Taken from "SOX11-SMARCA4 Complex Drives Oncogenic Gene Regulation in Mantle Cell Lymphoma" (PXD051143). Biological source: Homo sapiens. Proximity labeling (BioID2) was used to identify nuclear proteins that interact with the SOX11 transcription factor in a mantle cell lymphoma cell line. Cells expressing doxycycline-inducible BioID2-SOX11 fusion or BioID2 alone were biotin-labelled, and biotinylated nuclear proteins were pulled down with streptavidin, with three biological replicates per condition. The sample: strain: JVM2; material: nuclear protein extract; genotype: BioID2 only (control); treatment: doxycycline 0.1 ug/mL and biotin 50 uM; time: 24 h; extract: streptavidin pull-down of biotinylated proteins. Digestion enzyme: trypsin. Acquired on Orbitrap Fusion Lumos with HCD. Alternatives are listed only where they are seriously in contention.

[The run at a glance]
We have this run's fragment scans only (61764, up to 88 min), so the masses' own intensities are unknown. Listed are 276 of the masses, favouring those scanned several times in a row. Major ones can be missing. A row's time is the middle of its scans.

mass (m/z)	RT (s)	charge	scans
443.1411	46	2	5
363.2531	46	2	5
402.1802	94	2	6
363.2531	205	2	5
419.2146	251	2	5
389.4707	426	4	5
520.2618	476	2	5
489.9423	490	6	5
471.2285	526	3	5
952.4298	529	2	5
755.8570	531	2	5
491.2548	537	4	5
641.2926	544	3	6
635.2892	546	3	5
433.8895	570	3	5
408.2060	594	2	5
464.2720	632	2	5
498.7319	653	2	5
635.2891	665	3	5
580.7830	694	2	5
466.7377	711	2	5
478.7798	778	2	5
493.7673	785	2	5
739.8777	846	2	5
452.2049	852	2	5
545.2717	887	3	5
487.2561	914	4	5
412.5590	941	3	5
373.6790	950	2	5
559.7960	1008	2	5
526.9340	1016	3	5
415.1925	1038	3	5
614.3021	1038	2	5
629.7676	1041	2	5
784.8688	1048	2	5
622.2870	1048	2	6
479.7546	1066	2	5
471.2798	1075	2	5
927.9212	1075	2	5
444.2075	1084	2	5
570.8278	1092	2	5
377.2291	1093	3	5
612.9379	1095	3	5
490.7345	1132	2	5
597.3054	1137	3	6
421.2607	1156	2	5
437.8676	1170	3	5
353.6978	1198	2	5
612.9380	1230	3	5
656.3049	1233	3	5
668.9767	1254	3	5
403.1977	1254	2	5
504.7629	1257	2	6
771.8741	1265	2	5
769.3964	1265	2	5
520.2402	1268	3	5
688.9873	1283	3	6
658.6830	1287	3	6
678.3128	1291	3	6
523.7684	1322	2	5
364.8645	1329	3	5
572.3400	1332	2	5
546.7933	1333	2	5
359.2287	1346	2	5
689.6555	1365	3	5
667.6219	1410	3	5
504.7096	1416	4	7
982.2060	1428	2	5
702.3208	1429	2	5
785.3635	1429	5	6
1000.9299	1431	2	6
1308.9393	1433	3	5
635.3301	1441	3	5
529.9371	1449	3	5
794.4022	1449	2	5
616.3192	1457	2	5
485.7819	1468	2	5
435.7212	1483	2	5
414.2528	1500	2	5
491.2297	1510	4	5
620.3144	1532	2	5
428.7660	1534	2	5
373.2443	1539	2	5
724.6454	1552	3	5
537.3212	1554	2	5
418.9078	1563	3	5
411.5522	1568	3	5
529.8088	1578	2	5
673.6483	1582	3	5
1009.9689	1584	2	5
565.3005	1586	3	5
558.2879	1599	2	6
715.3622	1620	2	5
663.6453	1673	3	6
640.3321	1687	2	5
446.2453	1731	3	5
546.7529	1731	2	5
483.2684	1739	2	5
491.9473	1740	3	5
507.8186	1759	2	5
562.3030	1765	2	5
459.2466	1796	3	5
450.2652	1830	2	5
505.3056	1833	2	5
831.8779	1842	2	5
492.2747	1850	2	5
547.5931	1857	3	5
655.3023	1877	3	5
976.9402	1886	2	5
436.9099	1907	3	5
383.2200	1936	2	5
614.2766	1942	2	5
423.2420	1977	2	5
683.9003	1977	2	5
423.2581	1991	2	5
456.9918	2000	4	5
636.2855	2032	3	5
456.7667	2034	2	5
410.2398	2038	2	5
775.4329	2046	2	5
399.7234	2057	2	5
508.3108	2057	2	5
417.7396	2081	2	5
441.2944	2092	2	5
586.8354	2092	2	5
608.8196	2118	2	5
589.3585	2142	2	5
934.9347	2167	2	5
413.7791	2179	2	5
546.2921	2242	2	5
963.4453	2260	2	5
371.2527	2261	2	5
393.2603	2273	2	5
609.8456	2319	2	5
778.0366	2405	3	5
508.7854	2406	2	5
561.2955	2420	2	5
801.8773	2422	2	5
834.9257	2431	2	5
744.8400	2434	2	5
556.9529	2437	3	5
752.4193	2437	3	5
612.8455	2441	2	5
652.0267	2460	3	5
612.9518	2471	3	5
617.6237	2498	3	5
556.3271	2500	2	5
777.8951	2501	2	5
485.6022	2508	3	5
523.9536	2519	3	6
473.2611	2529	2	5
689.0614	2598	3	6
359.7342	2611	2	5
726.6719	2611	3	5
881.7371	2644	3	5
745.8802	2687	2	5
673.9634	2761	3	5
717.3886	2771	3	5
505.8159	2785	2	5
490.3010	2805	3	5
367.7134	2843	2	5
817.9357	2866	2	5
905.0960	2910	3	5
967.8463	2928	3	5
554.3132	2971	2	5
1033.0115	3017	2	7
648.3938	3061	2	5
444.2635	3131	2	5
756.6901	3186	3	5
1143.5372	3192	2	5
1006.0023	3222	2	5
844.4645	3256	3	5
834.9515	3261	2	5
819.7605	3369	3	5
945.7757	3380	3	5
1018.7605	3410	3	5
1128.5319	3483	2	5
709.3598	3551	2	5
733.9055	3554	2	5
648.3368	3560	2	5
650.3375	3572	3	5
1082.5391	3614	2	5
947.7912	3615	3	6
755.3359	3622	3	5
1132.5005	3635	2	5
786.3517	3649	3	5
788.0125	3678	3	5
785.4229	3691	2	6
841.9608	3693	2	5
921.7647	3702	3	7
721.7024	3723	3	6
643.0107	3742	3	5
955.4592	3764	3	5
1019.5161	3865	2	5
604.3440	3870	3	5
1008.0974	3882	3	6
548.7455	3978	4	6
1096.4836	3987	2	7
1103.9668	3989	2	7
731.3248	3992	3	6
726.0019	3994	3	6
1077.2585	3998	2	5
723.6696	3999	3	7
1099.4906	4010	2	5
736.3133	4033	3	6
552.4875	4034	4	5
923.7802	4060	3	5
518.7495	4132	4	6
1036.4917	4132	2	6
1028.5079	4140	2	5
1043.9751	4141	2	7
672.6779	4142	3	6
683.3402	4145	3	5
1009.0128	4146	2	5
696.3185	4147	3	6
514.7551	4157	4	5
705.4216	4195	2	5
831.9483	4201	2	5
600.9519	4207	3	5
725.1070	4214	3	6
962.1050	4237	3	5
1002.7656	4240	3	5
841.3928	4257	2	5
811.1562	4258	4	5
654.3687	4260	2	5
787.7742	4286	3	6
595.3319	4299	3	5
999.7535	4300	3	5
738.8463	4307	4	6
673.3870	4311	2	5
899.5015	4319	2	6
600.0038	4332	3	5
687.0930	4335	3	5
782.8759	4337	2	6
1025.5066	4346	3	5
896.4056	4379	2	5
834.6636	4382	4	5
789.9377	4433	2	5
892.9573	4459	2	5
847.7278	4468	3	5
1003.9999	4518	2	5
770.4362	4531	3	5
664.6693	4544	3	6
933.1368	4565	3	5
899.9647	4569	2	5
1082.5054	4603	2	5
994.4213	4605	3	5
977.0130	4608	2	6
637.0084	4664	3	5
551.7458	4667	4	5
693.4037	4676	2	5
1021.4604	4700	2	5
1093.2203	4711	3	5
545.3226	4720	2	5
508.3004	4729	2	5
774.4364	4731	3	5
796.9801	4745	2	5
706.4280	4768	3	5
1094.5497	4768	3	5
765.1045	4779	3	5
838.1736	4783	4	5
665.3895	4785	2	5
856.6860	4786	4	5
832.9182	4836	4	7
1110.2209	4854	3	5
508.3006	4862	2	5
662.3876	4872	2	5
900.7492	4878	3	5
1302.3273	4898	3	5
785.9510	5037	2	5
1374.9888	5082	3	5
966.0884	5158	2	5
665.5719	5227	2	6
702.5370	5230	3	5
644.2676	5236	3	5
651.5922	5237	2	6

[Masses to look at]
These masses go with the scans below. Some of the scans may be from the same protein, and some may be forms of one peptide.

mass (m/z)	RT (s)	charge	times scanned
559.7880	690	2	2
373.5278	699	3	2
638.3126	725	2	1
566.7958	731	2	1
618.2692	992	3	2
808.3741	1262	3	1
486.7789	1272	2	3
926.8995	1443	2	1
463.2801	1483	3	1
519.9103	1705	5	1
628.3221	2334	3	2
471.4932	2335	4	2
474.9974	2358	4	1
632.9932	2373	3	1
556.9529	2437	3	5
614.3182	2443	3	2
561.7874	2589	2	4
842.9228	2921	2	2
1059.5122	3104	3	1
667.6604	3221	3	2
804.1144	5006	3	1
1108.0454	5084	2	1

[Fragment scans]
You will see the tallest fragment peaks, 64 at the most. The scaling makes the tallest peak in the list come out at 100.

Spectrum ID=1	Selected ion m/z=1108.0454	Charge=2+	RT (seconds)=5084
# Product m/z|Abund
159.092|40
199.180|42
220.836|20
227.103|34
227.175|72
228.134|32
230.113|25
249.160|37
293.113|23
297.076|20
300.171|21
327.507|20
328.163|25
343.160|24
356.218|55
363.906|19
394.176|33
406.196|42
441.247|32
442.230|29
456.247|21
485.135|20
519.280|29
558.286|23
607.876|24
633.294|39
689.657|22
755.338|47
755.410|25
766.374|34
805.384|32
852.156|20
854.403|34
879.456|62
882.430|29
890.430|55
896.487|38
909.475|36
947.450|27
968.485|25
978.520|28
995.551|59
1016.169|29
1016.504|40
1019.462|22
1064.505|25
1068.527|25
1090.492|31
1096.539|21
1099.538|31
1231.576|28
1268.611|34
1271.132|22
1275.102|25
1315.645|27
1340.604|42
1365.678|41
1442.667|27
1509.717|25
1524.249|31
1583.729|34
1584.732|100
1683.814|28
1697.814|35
Possible identities:
- IIEYIGEEEATLVDFVC[Carbamidomethyl]SK - 99%
From: RNA-binding protein 25 (RBM25, P49756)
Peak assignments: 227.18: b2 | 356.22: b3 | 755.34: y6 | 199.18: a2 | 406.20: int. IEY | 854.40: y7 | 1268.61: y11 | 1583.73: y14 | 394.18: y3 | 1099.54: prec-NH3^2 | 519.28: b4 | 1068.53: y9

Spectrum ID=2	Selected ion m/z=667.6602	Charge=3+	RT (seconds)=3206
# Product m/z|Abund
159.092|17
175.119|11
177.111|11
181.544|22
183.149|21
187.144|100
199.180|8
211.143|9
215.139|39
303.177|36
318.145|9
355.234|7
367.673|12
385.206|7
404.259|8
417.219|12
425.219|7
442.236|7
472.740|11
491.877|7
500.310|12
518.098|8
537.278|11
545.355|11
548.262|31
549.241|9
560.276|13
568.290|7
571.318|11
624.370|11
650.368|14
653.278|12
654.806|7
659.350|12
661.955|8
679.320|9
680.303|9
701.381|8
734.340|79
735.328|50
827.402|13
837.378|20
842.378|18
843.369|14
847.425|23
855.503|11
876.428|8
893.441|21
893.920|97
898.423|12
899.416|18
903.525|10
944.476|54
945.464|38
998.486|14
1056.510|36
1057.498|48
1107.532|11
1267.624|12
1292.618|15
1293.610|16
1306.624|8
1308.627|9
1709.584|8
Possible identities:
- TLLDQHGQ[Deamidated]YPIWMNQR - 45%
- TLLDQ[Deamidated]HGQYPIWMNQR - 45%
From: Protein LLP homolog (LLPH, Q9BRT6)
Peak assignments (best match): 187.14: a2 | 893.92: y14^2 | 734.34: y5 | 944.48: y7 | 1057.50: b9 | 215.14: b2 | 303.18: y2 | 548.26: y4 | 847.43: y6 | 183.15: int. PI-CO | 837.38: y13^2 | 159.09: W immonium | 1293.61: y10 | 1267.62: b11 | 417.22: y3 | 367.67: y5^2 | 472.74: y7^2 | 1107.53: y8 | 175.12: y1 | 211.14: int. PI | 876.43: b8-H2O

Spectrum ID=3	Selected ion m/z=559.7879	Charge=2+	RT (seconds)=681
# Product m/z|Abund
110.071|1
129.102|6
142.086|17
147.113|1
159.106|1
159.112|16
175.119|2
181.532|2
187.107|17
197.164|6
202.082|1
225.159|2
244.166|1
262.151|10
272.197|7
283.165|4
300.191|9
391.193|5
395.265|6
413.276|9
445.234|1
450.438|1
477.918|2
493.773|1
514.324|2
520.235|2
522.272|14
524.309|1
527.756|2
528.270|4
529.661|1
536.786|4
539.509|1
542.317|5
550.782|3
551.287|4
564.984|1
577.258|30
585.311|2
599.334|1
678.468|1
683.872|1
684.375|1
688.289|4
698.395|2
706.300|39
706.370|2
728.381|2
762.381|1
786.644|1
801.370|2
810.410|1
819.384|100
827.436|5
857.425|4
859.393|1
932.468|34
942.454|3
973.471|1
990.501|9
Possible identities:
- K[Carboxymethyl]LLEGEESR - 75%
From: Vimentin (VIM, P08670) (or a close relative), if the peptide is right
Peak assignments: 819.38: y7 | 706.30: y6 | 932.47: y8 | 577.26: y5 | 159.11: a1 | 262.15: y2 | 413.28: b3 | 300.19: b2 | 272.20: a2 | 395.27: b3-H2O | 542.32: b4 | 391.19: y3 | 551.29: prec-H2O^2+i | 857.43: b7 | 283.17: b2-NH3 | 688.29: y6-H2O | 550.78: prec-H2O^2 | 175.12: y1 | 520.24: y4 | 728.38: b6 | 801.37: y7-H2O | 514.32: a4 | 599.33: b5 | 524.31: b4-H2O

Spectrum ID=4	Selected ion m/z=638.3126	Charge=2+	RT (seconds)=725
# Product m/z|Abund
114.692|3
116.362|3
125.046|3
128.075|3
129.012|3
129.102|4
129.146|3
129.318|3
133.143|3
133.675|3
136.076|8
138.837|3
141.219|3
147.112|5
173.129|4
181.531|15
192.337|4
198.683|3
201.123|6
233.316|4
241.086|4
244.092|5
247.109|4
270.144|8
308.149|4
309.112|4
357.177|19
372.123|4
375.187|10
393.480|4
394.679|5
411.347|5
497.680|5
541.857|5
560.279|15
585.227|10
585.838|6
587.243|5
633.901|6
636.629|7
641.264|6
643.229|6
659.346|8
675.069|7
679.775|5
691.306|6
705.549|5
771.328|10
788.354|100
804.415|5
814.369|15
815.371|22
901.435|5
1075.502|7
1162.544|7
Possible identities:
- ISSSLPSGNNN[Deamidated]GK - 65%
- ISSSLPSGNN[Deamidated]NGK - 20%
- ISSSLPSGN[Deamidated]NNGK - 15%
From: Integrator complex subunit 12 (INTS12, Q96CB8)
Peak assignments (best match): 788.35: y8 | 357.18: b4-H2O | 771.33: y8-NH3 | 375.19: b4 | 585.23: int. PSGNNN[Deamidated] | 270.14: b3-H2O | 1162.54: y12 | 1075.50: y11 | 691.31: y7 | 201.12: b2 | 394.68: y8^2 | 587.24: y6-NH3 | 147.11: y1 | 901.44: y9 | 129.10: y1-H2O | 173.13: a2

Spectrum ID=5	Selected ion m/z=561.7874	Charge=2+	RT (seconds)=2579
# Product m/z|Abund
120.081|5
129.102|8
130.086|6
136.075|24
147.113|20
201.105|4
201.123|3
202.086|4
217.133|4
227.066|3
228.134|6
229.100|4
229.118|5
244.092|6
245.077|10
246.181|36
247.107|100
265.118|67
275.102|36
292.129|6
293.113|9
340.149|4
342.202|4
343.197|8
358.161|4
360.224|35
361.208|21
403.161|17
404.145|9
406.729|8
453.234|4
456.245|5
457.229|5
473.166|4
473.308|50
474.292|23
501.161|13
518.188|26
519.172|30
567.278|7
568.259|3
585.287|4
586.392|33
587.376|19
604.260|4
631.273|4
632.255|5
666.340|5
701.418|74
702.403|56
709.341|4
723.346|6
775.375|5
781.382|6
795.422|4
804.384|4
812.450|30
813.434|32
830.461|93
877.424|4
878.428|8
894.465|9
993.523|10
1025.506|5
Possible identities:
- EYQDLLN[Deamidated]VK - 95%
From: Vimentin (VIM, P08670) (or a close relative)
Peak assignments: 830.46: y7 | 265.12: a2 | 702.40: y6 | 246.18: y2 | 275.10: b2-H2O | 813.43: y7-NH3 | 812.45: y7-H2O | 519.17: b4-NH3 | 518.19: b4-H2O | 136.08: Y immonium | 474.29: y4 | 361.21: y3 | 147.11: y1 | 587.38: y5 | 403.16: b3-H2O | 993.52: y8 | 293.11: b2 | 404.15: b3-NH3 | 343.20: y3-H2O | 129.10: y1-H2O | 406.73: y7-H2O^2 | 130.09: y1-NH3 | 244.09: int. QD | 292.13: int. YQ | 632.26: b5-NH3 | 229.12: int. DL | 457.23: int. DLLN[Deamidated] | 342.20: int. DLL | 631.27: b5-H2O | 201.12: int. DL-CO

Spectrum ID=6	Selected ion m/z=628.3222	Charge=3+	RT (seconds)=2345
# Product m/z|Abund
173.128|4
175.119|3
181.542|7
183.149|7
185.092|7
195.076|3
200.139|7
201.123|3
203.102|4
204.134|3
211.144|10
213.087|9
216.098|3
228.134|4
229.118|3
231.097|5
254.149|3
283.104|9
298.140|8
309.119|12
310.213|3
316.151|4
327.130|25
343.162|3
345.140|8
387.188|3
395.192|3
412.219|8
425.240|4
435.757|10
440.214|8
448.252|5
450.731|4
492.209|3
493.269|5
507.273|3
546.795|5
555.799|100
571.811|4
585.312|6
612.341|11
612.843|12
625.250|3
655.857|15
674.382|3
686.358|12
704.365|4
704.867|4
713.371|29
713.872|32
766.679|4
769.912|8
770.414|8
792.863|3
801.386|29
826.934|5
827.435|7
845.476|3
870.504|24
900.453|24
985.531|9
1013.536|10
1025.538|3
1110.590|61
Possible identities:
- ETNLDSLPLVDTHSK[Carboxymethyl]R - 70%
From: Vimentin (VIM, P08670), if the peptide is right
Peak assignments: 555.80: y9^2 | 1110.59: y9 | 713.87: y12^2+i | 801.39: y6 | 713.37: y12^2 | 327.13: b3-H2O | 900.45: y7 | 655.86: y11^2 | 686.36: y5 | 612.84: y10^2+i | 612.34: y10^2 | 1013.54: y8 | 211.14: int. LP | 213.09: b2-H2O | 770.41: y13^2+i | 298.14: int. LDS-H2O | 440.21: b4-H2O | 769.91: y13^2 | 345.14: b3 | 827.44: y14^2+i | 183.15: int. LP-CO | 200.14: int. NL-CO | 585.31: y4 | 231.10: b2 | 546.80: y9-H2O^2 | 826.93: y14^2 | 448.25: y3 | 316.15: int. LDS | 228.13: int. NL | 704.87: y12-H2O^2+i | 173.13: int. SL-CO | 203.10: a2 | 704.37: y12-H2O^2 | 425.24: int. PLVD | 450.73: y7^2 | 507.27: y8^2 | 175.12: y1 | 229.12: int. LD | 310.21: int. PLV | 343.16: int. NLD | 201.12: int. SL | 216.10: int. TN

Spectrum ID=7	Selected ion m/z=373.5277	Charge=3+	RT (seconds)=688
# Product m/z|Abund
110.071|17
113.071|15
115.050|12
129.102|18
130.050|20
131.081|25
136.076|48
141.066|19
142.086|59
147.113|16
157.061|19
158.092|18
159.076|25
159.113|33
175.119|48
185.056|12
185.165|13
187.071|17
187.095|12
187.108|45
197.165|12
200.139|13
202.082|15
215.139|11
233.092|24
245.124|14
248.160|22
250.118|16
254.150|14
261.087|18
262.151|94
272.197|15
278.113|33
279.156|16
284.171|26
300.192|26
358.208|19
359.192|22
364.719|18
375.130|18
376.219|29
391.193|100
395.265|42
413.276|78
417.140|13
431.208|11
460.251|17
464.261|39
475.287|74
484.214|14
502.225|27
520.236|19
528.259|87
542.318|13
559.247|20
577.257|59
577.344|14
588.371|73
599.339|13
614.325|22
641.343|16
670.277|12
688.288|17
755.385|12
Possible identities:
- K[Carboxymethyl]LLEGEESR - 75%
From: Vimentin (VIM, P08670) (or a close relative), if the peptide is right
Peak assignments: 391.19: y3 | 262.15: y2 | 413.28: b3 | 577.26: y5 | 142.09: b2-NH3^2 | 175.12: y1 | 395.27: b3-H2O | 159.11: a1 | 502.23: y4-H2O | 300.19: b2 | 159.08: int. EG-CO | 559.25: y5-H2O | 520.24: y4 | 158.09: y1-NH3 | 688.29: y6-H2O | 187.07: int. EG | 272.20: a2 | 245.12: y2-NH3 | 542.32: b4 | 599.34: b5 | 187.10: y3-H2O^2

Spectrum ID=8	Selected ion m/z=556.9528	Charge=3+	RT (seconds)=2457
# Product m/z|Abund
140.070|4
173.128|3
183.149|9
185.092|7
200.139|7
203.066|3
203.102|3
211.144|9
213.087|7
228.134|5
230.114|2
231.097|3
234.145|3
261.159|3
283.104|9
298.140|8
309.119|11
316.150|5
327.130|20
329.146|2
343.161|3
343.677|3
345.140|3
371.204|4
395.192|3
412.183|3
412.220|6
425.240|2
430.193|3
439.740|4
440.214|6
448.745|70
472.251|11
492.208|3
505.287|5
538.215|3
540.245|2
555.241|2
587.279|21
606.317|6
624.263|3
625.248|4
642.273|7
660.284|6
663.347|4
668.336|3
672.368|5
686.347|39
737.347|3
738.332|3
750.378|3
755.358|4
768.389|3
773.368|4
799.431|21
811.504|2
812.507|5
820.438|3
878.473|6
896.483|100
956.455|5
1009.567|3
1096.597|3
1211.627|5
Possible identities:
- ETNLDSLPLVDTHSK - 99%
From: Vimentin (VIM, P08670)
Peak assignments: 896.48: y8 | 448.75: y8^2 | 686.35: y6 | 587.28: y5 | 799.43: y7 | 327.13: b3-H2O | 472.25: y4 | 183.15: int. LP-CO | 211.14: int. LP | 298.14: int. LDS-H2O | 213.09: b2-H2O | 200.14: int. NL-CO | 642.27: b6-H2O | 878.47: y8-H2O | 660.28: b6 | 440.21: b4-H2O | 606.32: y11^2 | 1211.63: y11 | 228.13: int. NL | 505.29: y9^2 | 316.15: int. LDS | 439.74: y8-H2O^2 | 773.37: b7 | 663.35: int. PLVDTH | 755.36: b7-H2O | 371.20: y3 | 203.10: a2 | 430.19: int. NLDS | 234.15: y2 | 203.07: int. DS | 1096.60: y10 | 1009.57: y9 | 231.10: b2 | 668.34: y6-H2O | 345.14: b3 | 343.16: int. NLD | 343.68: y6^2 | 555.24: b5-H2O | 425.24: int. PLVD

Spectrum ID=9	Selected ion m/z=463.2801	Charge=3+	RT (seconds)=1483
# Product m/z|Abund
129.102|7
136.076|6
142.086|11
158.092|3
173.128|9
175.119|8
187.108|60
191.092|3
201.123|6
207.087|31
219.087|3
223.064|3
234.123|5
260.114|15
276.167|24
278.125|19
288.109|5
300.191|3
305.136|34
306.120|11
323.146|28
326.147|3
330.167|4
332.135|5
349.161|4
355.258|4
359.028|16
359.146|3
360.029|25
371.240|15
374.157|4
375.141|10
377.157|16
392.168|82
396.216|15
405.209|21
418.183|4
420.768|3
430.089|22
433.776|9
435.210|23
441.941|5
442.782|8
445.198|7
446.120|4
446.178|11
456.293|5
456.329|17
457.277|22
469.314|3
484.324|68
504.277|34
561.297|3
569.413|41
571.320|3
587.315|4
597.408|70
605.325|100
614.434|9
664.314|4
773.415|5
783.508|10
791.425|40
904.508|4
Possible identities:
- RTLLIK[Carboxymethyl]TVETR - 75%
From: Vimentin (VIM, P08670), if the peptide is right
Peak assignments: 605.33: y5 | 597.41: b5 | 484.32: b4 | 569.41: a5 | 791.43: y6 | 504.28: y4 | 276.17: y2 | 457.28: prec-H2O^3 | 405.21: y3 | 456.33: a4 | 396.22: y6^2 | 371.24: b3 | 783.51: b6 | 433.78: b7-H2O^2 | 173.13: int. TV-CO | 175.12: y1 | 442.78: b7^2 | 201.12: int. TV | 773.42: y6-H2O | 904.51: y7 | 587.32: y5-H2O | 330.17: int. TVE | 300.19: int. IK[Carboxymethyl] | 158.09: y1-NH3

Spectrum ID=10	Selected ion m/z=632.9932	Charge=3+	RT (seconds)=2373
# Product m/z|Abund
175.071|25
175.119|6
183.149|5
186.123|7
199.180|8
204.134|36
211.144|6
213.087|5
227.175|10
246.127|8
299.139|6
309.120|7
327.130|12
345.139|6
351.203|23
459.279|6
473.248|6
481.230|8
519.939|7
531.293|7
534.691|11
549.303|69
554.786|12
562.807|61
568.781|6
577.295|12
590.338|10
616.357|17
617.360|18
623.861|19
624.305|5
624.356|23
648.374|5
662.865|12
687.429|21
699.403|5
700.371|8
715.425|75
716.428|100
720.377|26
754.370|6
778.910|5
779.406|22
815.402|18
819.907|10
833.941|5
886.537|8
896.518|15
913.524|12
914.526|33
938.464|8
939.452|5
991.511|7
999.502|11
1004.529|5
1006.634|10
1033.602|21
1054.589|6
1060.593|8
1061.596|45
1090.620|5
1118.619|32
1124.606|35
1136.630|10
Compared with scan 8, this peptide measures about 228.12 Da heavier. Shared peaks include scan 8's b3. Moved by the same mass, divided by the ion's charge: that scan's y4 to 700.37 (y5 here), y5 to 815.40 (y6 here), y8 to 1124.61 (y9 here), y8^2 to 562.81 (y9^2 here), y11^2 to 720.38 (y12^2 here).
Possible identities:
- ETNLDSLPLVDTHSK[Lactyl]R - 65%
From: Vimentin (VIM, P08670), if the peptide is right
Peak assignments: 562.81: y9^2 | 1124.61: y9 | 720.38: y12^2 | 815.40: y6 | 327.13: b3-H2O | 662.87: y11^2 | 700.37: y5 | 175.12: y1 | 345.14: b3 | 833.94: y14^2 | 213.09: b2-H2O

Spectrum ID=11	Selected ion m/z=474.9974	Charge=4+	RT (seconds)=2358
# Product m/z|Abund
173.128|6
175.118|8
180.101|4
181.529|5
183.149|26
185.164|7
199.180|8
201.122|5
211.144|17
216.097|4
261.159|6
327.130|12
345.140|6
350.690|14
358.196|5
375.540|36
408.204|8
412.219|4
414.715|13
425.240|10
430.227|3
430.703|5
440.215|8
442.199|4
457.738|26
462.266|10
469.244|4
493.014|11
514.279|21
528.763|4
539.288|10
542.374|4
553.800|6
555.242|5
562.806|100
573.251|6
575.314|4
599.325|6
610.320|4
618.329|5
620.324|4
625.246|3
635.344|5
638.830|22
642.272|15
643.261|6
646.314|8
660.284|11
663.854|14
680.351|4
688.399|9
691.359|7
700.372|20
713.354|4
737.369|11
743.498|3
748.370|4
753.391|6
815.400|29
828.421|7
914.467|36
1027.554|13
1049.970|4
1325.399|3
Against scan 8, this peptide measures about 228.12 Da heavier. Recurring here: scan 8's b3 and b6. Shifted by that mass: scan 8's y2 to 462.27 (y3 here), y3 to 599.33 (y4 here), y4 to 700.37 (y5 here), y5 to 815.40 (y6 here), y6 to 914.47 (y7 here).
Possible identities:
- ETNLDSLPLVDTHSK[Lactyl]R - 75%
From: Vimentin (VIM, P08670), if the peptide is right
Peak assignments: 562.81: y9^2 | 914.47: y7 | 375.54: y9^3 | 815.40: y6 | 183.15: int. LP-CO | 457.74: y7^2 | 514.28: y8^2 | 700.37: y5 | 211.14: int. LP | 642.27: b6-H2O | 350.69: y5^2 | 1027.55: y8 | 327.13: b3-H2O | 660.28: b6 | 462.27: y3 | 425.24: int. PLVD | 440.22: b4-H2O | 408.20: y6^2 | 175.12: y1 | 599.33: y4 | 173.13: int. SL-CO | 573.25: b5 | 553.80: y9-H2O^2 | 643.26: b6-NH3 | 345.14: b3 | 555.24: b5-H2O | 201.12: int. SL | 216.10: int. TN

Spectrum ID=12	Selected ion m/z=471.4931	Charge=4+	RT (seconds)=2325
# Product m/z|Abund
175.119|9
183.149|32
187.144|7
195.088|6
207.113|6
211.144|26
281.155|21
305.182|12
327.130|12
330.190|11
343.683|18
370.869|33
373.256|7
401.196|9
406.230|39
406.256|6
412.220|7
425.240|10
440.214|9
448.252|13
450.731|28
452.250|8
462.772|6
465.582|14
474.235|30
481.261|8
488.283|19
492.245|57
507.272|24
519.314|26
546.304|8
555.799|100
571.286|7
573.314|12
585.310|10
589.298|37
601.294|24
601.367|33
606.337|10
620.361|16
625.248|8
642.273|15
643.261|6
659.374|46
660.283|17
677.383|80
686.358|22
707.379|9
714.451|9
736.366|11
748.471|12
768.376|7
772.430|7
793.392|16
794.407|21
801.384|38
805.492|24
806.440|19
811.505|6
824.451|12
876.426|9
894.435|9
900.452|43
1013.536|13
Relative to scan 8, the neutral mass is about 214.11 Da heavier. The peaks in common include scan 8's b6. Moved by the same mass: that scan's y2 to 448.25 (y3 here), y3 to 585.31 (y4 here), y4 to 686.36 (y5 here), y5 to 801.38 (y6 here), y6 to 900.45 (y7 here).
Possible identities:
- ETNLDSLPLVDTHSK[Carboxymethyl]R - 75%
From: Vimentin (VIM, P08670), if the peptide is right
Peak assignments: 555.80: y9^2 | 900.45: y7 | 801.38: y6 | 370.87: y9^3 | 450.73: y7^2 | 507.27: y8^2 | 686.36: y5 | 343.68: y5^2 | 660.28: b6 | 642.27: b6-H2O | 1013.54: y8 | 448.25: y3 | 327.13: b3-H2O | 425.24: int. PLVD | 585.31: y4 | 175.12: y1 | 440.21: b4-H2O | 401.20: y6^2 | 643.26: b6-NH3

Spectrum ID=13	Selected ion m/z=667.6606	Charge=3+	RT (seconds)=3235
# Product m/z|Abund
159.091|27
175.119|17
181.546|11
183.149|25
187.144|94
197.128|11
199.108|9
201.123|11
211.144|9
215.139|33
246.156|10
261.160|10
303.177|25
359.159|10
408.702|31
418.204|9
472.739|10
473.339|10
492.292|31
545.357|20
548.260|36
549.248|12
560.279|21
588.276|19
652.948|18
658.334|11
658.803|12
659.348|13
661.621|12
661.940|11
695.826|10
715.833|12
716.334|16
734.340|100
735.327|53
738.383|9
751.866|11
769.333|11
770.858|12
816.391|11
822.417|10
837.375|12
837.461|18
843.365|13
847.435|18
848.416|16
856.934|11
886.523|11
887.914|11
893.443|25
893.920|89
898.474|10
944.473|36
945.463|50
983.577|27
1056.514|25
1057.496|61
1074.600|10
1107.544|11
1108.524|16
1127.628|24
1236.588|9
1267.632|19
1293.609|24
Possible identities:
- TLLDQHGQYPIWMN[Deamidated]QR - 80%
From: Protein LLP homolog (LLPH, Q9BRT6), if the peptide is right
Peak assignments: 187.14: a2 | 893.92: y14^2 | 735.33: y5 | 945.46: y7 | 215.14: b2 | 159.09: W immonium | 303.18: y2 | 1056.51: b9 | 183.15: int. PI-CO | 893.44: b8 | 1293.61: y10 | 175.12: y1 | 848.42: y6 | 1108.52: y8 | 716.33: y11^2+i | 837.38: y13^2 | 549.25: y4 | 715.83: y11^2 | 197.13: b2-H2O | 1236.59: y9 | 418.20: y3 | 211.14: int. PI

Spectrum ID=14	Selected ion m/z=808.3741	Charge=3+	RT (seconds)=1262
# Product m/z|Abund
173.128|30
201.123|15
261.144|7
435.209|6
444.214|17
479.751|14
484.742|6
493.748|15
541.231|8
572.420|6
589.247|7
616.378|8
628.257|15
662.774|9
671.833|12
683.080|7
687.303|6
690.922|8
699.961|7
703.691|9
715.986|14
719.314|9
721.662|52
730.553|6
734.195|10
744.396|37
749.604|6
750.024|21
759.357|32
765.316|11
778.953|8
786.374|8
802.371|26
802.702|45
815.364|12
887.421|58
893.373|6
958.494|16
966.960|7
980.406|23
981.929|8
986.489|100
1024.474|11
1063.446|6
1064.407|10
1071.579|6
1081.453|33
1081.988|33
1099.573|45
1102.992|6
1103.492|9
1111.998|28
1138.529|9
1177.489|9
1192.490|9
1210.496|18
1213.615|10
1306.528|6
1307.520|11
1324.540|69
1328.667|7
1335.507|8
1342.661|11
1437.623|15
Possible identities:
- TVETRDGQVINETSQHHDDLE - 99%
From: Vimentin (VIM, P08670)
Peak assignments: 986.49: b9 | 1324.54: y11 | 887.42: b8 | 1099.57: b10 | 802.70: prec-NH3^3 | 1081.45: y9 | 1081.99: b19^2 | 759.36: b7 | 173.13: a2 | 1112.00: y19^2 | 802.37: prec-H2O^3 | 980.41: y8 | 1210.50: y10 | 444.21: b8^2 | 958.49: a9 | 201.12: b2 | 628.26: y5 | 493.75: b9^2 | 1437.62: y12 | 671.83: b12^2 | 1024.47: b18^2 | 765.32: y6 | 1342.66: b12 | 1307.52: y11-NH3 | 1213.62: b11 | 1103.49: y19-NH3^2 | 719.31: y12^2 | 662.77: y11^2 | 1138.53: b20^2 | 1192.49: y10-H2O | 541.23: y9^2 | 261.14: y2 | 966.96: b17^2 | 1071.58: a10 | 484.74: b9-H2O^2 | 1102.99: y19-H2O^2 | 435.21: b8-H2O^2 | 1063.45: y9-H2O | 1306.53: y11-H2O | 893.37: y7

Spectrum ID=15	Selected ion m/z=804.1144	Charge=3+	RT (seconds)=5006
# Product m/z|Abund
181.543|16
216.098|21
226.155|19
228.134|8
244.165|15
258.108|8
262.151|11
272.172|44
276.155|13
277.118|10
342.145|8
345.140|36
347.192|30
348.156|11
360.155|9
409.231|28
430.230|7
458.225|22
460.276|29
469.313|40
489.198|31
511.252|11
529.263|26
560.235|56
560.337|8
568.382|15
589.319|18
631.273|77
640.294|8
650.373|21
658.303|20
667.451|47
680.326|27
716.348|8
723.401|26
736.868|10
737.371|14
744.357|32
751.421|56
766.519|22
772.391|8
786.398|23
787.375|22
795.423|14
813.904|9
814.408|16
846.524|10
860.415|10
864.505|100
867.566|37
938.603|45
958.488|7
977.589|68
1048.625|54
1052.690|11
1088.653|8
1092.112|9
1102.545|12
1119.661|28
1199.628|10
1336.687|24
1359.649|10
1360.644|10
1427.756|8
Possible identities:
- LDGDVLM[Oxidation]KDVQEIATVVVPKPK - 90%
From: Protein LLP homolog (LLPH, Q9BRT6)
Peak assignments: 667.45: y6 | 938.60: y9 | 469.31: y4 | 867.57: y8 | 680.33: b12^2 | 766.52: y7 | 226.16: y2-H2O | 814.41: b15-H2O^2+i | 244.17: y2 | 568.38: y5 | 737.37: b13^2+i | 1102.55: b10 | 736.87: b13^2 | 1360.64: b12+i | 1359.65: b12 | 813.90: b15-H2O^2 | 772.39: b14^2

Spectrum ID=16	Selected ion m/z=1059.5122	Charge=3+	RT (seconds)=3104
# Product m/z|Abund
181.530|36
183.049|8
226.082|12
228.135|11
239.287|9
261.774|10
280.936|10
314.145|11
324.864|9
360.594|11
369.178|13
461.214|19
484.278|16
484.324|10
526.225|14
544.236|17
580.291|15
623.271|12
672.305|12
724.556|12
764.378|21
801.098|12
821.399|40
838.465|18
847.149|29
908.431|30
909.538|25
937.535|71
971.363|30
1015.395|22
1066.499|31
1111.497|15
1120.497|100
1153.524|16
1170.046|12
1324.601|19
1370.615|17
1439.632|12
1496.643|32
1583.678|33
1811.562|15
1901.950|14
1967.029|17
Possible identities:
- VGLPSPSSLVPGSSSQLSGN[Deamidated]GNSGTSGPSGSTTSK - 85%
From: Integrator complex subunit 12 (INTS12, Q96CB8)
Peak assignments: 1120.50: y25^2 | 937.54: b10 | 821.40: y9 | 1583.68: y18 | 1496.64: y17 | 1066.50: y12 | 908.43: y10 | 909.54: a10 | 764.38: y8 | 1324.60: y15 | 838.47: b9 | 544.24: int. PGSSSQ | 1153.52: y13 | 484.28: int. PSSLV | 1111.50: y25-H2O^2 | 580.29: y6 | 369.18: int. PSPS | 1439.63: y16

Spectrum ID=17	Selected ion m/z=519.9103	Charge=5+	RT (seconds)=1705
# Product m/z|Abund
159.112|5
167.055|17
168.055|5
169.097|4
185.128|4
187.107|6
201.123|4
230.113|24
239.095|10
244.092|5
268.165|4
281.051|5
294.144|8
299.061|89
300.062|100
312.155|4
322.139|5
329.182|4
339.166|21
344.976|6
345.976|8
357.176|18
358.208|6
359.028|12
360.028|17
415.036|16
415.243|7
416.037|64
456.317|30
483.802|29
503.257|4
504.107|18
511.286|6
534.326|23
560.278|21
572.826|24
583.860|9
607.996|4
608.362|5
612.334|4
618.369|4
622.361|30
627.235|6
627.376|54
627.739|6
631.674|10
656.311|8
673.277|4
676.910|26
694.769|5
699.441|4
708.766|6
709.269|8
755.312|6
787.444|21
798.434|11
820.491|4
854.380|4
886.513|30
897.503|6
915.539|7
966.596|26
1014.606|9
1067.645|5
Possible identities:
- TQKPPQKPAPAVVSVTPAVKDPLVK - 90%
From: Integrator complex subunit 12 (INTS12, Q96CB8)
Peak assignments: 627.38: y12^2 | 622.36: b12^2 | 456.32: y4 | 483.80: y9^2 | 966.60: y9 | 676.91: y13^2 | 230.11: b2 | 572.83: b11^2 | 534.33: y10^2 | 583.86: y11^2 | 415.24: b12^3 | 511.29: int. PAVKD | 358.21: b3 | 1067.65: y10 | 268.17: int. PAV | 699.44: y6 | 618.37: y12-H2O^2

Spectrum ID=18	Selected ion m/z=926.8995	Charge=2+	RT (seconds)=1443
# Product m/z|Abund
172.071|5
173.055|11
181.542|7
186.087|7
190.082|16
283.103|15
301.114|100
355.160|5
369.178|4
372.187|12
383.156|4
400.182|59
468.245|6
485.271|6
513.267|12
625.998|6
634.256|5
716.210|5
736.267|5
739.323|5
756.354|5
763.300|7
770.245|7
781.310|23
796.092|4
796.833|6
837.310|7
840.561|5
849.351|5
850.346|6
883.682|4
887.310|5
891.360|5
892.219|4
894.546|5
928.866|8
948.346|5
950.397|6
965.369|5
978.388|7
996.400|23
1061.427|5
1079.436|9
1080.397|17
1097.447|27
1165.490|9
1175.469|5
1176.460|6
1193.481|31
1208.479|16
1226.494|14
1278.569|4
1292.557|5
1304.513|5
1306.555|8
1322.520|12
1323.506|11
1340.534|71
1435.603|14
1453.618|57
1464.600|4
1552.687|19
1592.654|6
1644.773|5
Possible identities:
- DGQVINETSQH[Oxidation]HDDLE - 35%
- DGQVINETSQHH[Oxidation]DDLE - 35%
From: Vimentin (VIM, P08670), if the peptide is right
Peak assignments (best match): 301.11: b3 | 1340.53: y11 | 400.18: b4 | 1453.62: y12 | 1097.45: y9 | 996.40: y8 | 781.31: y6 | 1552.69: y13 | 1208.48: y10-H2O | 283.10: b3-H2O | 1435.60: y12-H2O | 1226.49: y10 | 372.19: a4 | 513.27: b5 | 1322.52: y11-H2O | 1323.51: y11-NH3 | 173.06: b2 | 1079.44: y9-H2O | 186.09: int. GQ | 978.39: y8-H2O | 763.30: y6-H2O | 1592.65: b14 | 796.83: b14^2 | 485.27: a5 | 891.36: y7-H2O | 739.32: b13^2 | 756.35: b7 | 383.16: b4-NH3

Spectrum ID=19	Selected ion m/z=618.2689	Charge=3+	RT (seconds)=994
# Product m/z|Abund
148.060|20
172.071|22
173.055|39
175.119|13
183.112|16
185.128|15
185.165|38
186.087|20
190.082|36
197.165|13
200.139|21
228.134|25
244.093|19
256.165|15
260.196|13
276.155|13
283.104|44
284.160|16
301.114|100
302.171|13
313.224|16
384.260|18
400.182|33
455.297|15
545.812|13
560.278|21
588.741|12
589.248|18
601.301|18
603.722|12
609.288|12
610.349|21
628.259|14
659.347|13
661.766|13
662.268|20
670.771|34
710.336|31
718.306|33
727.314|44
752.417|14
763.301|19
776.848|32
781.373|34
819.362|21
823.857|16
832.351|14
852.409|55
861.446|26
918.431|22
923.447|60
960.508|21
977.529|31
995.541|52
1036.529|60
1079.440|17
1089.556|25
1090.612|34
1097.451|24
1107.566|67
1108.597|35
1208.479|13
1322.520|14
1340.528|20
Possible identities:
- DGQVINETSQH[Oxidation]HDDLE - 35%
From: Vimentin (VIM, P08670), if the peptide is right
Peak assignments: 301.11: b3 | 283.10: b3-H2O | 727.31: y12^2 | 173.06: b2 | 670.77: y11^2 | 400.18: b4 | 718.31: y12-H2O^2 | 776.85: y13^2 | 1097.45: y9 | 148.06: y1 | 1340.53: y11 | 662.27: y11-H2O^2+i | 763.30: y6-H2O | 1079.44: y9-H2O | 628.26: y5 | 1322.52: y11-H2O | 1208.48: y10-H2O | 661.77: y11-H2O^2

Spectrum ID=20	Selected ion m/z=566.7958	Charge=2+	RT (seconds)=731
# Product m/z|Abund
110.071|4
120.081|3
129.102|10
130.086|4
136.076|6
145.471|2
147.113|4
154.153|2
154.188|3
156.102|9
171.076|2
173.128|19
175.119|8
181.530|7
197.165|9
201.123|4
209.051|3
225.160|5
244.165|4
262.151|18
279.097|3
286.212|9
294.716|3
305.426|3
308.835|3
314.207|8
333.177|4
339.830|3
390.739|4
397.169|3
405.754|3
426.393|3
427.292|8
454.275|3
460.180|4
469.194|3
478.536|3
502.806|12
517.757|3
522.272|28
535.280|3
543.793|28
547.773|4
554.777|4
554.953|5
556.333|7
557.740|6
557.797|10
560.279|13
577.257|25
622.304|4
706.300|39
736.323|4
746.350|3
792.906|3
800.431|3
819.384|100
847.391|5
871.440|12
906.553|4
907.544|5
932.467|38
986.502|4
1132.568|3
Possible identities:
- K[Lactyl]LLEGEESR - 75%
From: Vimentin (VIM, P08670) (or a close relative), if the peptide is right
Peak assignments: 819.38: y7 | 706.30: y6 | 932.47: y8 | 577.26: y5 | 173.13: a1 | 262.15: y2 | 871.44: b7 | 286.21: a2 | 175.12: y1 | 314.21: b2 | 427.29: b3 | 556.33: b4

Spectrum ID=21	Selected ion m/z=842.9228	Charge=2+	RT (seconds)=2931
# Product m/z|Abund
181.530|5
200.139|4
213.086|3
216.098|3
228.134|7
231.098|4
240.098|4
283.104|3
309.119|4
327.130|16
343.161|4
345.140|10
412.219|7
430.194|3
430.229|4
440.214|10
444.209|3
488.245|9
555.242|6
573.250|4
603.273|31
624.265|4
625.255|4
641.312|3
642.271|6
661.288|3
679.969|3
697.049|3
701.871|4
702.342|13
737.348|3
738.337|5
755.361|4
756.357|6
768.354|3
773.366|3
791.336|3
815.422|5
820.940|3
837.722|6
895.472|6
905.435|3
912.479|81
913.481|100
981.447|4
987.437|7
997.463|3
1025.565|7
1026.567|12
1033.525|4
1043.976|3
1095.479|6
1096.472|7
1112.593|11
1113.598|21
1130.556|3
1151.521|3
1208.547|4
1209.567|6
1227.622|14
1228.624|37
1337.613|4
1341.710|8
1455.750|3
Relative to scan 8, this peptide measures about 15.99 Da heavier. Shared peaks include scan 8's b2, b3 and b7. Shifted by that mass: that scan's y4 to 488.25, y5 to 603.27, y6 to 702.34, y7 to 815.42, y8 to 912.48.
Possible identities:
- ETNLDSLPLVDTH[Oxidation]SK - 60%
From: Vimentin (VIM, P08670), if the peptide is right
Peak assignments: 912.48: y8 | 603.27: y5 | 327.13: b3-H2O | 1227.62: y11 | 702.34: y6 | 1112.59: y10 | 440.21: b4-H2O | 345.14: b3 | 488.25: y4 | 1025.57: y9 | 228.13: int. NL | 642.27: b6-H2O | 555.24: b5-H2O | 815.42: y7 | 755.36: b7-H2O | 200.14: int. NL-CO | 231.10: b2 | 343.16: int. NLD | 573.25: b5 | 430.19: int. NLDS | 216.10: int. TN | 444.21: int. TNLD | 213.09: b2-H2O | 773.37: b7

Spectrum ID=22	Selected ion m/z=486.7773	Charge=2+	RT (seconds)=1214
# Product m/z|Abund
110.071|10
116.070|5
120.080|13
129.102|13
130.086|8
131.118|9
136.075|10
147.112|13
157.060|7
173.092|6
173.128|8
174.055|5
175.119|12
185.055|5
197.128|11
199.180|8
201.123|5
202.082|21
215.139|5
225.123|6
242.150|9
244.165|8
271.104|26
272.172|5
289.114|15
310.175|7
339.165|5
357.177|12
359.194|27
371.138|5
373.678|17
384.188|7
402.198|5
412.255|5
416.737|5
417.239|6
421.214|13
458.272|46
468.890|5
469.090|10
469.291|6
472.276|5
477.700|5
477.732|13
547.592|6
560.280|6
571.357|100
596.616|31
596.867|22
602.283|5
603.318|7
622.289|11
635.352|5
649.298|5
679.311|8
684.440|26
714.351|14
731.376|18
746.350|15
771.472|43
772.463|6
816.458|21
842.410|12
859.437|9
Possible identities:
- SNSIIVSPR - 99%
From: DNA excision repair protein ERCC-1 (ERCC1, P07992)
Peak assignments: 571.36: y5 | 458.27: y4 | 771.47: y7 | 271.10: b3-H2O | 684.44: y6 | 202.08: b2 | 289.11: b3 | 175.12: y1 | 384.19: b4-H2O | 185.06: b2-NH3 | 402.20: b4 | 272.17: y2

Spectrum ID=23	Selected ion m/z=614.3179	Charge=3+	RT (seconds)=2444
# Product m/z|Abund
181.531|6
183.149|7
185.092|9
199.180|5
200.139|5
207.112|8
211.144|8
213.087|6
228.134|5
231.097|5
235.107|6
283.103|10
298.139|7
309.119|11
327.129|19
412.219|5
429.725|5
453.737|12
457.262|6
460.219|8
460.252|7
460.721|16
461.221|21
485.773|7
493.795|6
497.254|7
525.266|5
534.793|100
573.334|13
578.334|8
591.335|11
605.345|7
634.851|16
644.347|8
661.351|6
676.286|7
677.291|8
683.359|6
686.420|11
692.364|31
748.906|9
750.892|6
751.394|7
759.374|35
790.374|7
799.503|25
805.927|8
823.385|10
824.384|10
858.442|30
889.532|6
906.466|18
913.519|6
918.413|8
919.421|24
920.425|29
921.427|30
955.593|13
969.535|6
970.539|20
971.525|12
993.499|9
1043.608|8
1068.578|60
Against scan 8, the neutral mass is about 172.10 Da heavier. The peaks in common include scan 8's b2. Shifted by that mass, divided by the ion's charge: scan 8's y4 to 644.35 (y5 here), y5 to 759.37 (y6 here), y6 to 858.44 (y7 here), y6^2 to 429.73 (y7^2 here), y7 to 971.53 (y8 here).
Possible identities:
- ETNLDSLPLVDTH[Oxidation]SKR - 70%
From: Vimentin (VIM, P08670), if the peptide is right
Peak assignments: 534.79: y9^2 | 1068.58: y9 | 759.37: y6 | 692.36: y12^2 | 858.44: y7 | 327.13: b3-H2O | 634.85: y11^2 | 971.53: y8 | 591.34: y10^2 | 748.91: y13^2 | 644.35: y5 | 805.93: y14^2 | 211.14: int. LP | 183.15: int. LP-CO | 683.36: y12-H2O^2 | 213.09: b2-H2O | 429.73: y7^2 | 228.13: int. NL | 200.14: int. NL-CO | 231.10: b2

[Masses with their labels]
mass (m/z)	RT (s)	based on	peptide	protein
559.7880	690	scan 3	K[Carboxymethyl]LLEGEESR (uncertain)	VIM (or a close relative), if the peptide is right
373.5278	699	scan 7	K[Carboxymethyl]LLEGEESR (uncertain)	VIM (or a close relative), if the peptide is right
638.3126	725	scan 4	ISSSLPSGNNN[Deamidated]GK (site uncertain)	INTS12
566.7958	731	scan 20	K[Lactyl]LLEGEESR (uncertain)	VIM (or a close relative), if the peptide is right
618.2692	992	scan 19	DGQVINETSQH[Oxidation]HDDLE (only a guess)	VIM, if the peptide is right
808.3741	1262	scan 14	TVETRDGQVINETSQHHDDLE	VIM
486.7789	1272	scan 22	SNSIIVSPR	ERCC1
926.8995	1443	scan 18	DGQVINETSQH[Oxidation]HDDLE (only a guess)	VIM, if the peptide is right
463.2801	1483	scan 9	RTLLIK[Carboxymethyl]TVETR (uncertain)	VIM, if the peptide is right
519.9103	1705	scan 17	TQKPPQKPAPAVVSVTPAVKDPLVK	INTS12
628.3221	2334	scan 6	ETNLDSLPLVDTHSK[Carboxymethyl]R (uncertain)	VIM, if the peptide is right
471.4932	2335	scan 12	ETNLDSLPLVDTHSK[Carboxymethyl]R (uncertain)	VIM, if the peptide is right
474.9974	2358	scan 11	ETNLDSLPLVDTHSK[Lactyl]R (uncertain)	VIM, if the peptide is right
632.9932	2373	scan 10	ETNLDSLPLVDTHSK[Lactyl]R (uncertain)	VIM, if the peptide is right
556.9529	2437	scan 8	ETNLDSLPLVDTHSK	VIM
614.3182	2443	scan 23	ETNLDSLPLVDTH[Oxidation]SKR (uncertain)	VIM, if the peptide is right
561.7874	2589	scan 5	EYQDLLN[Deamidated]VK	VIM (or a close relative)
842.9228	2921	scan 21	ETNLDSLPLVDTH[Oxidation]SK (uncertain)	VIM, if the peptide is right
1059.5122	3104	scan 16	VGLPSPSSLVPGSSSQLSGN[Deamidated]GNSGTSGPSGSTTSK	INTS12
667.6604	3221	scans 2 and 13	TLLDQHGQYPIWMN[Deamidated]QR (uncertain)	LLPH, if the peptide is right
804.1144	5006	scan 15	LDGDVLM[Oxidation]KDVQEIATVVVPKPK	LLPH
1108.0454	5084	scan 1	IIEYIGEEEATLVDFVC[Carbamidomethyl]SK	RBM25

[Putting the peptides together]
- Scans 2 and 15: 2 peptides of Protein LLP homolog (LLPH, Q9BRT6). These scans cover residues 35-56 and 85-100 of its 129 residues. Scan 13 may belong here too.
- Scans 4, 16 and 17: 3 peptides of Integrator complex subunit 12 (INTS12, Q96CB8). These scans cover residues 73-85, 223-247 and 385-419 of its 462 residues.
- Scans 5, 8 and 14: 3 peptides of Vimentin (VIM, P08670). These scans cover residues 382-390, 425-439 and 446-466 of its 466 residues. 1 of the peptides could also come from a close relative. Scans 3, 6, 7, 9, 10, 11, 12, 18, 19, 20, 21 and 23 may belong here too.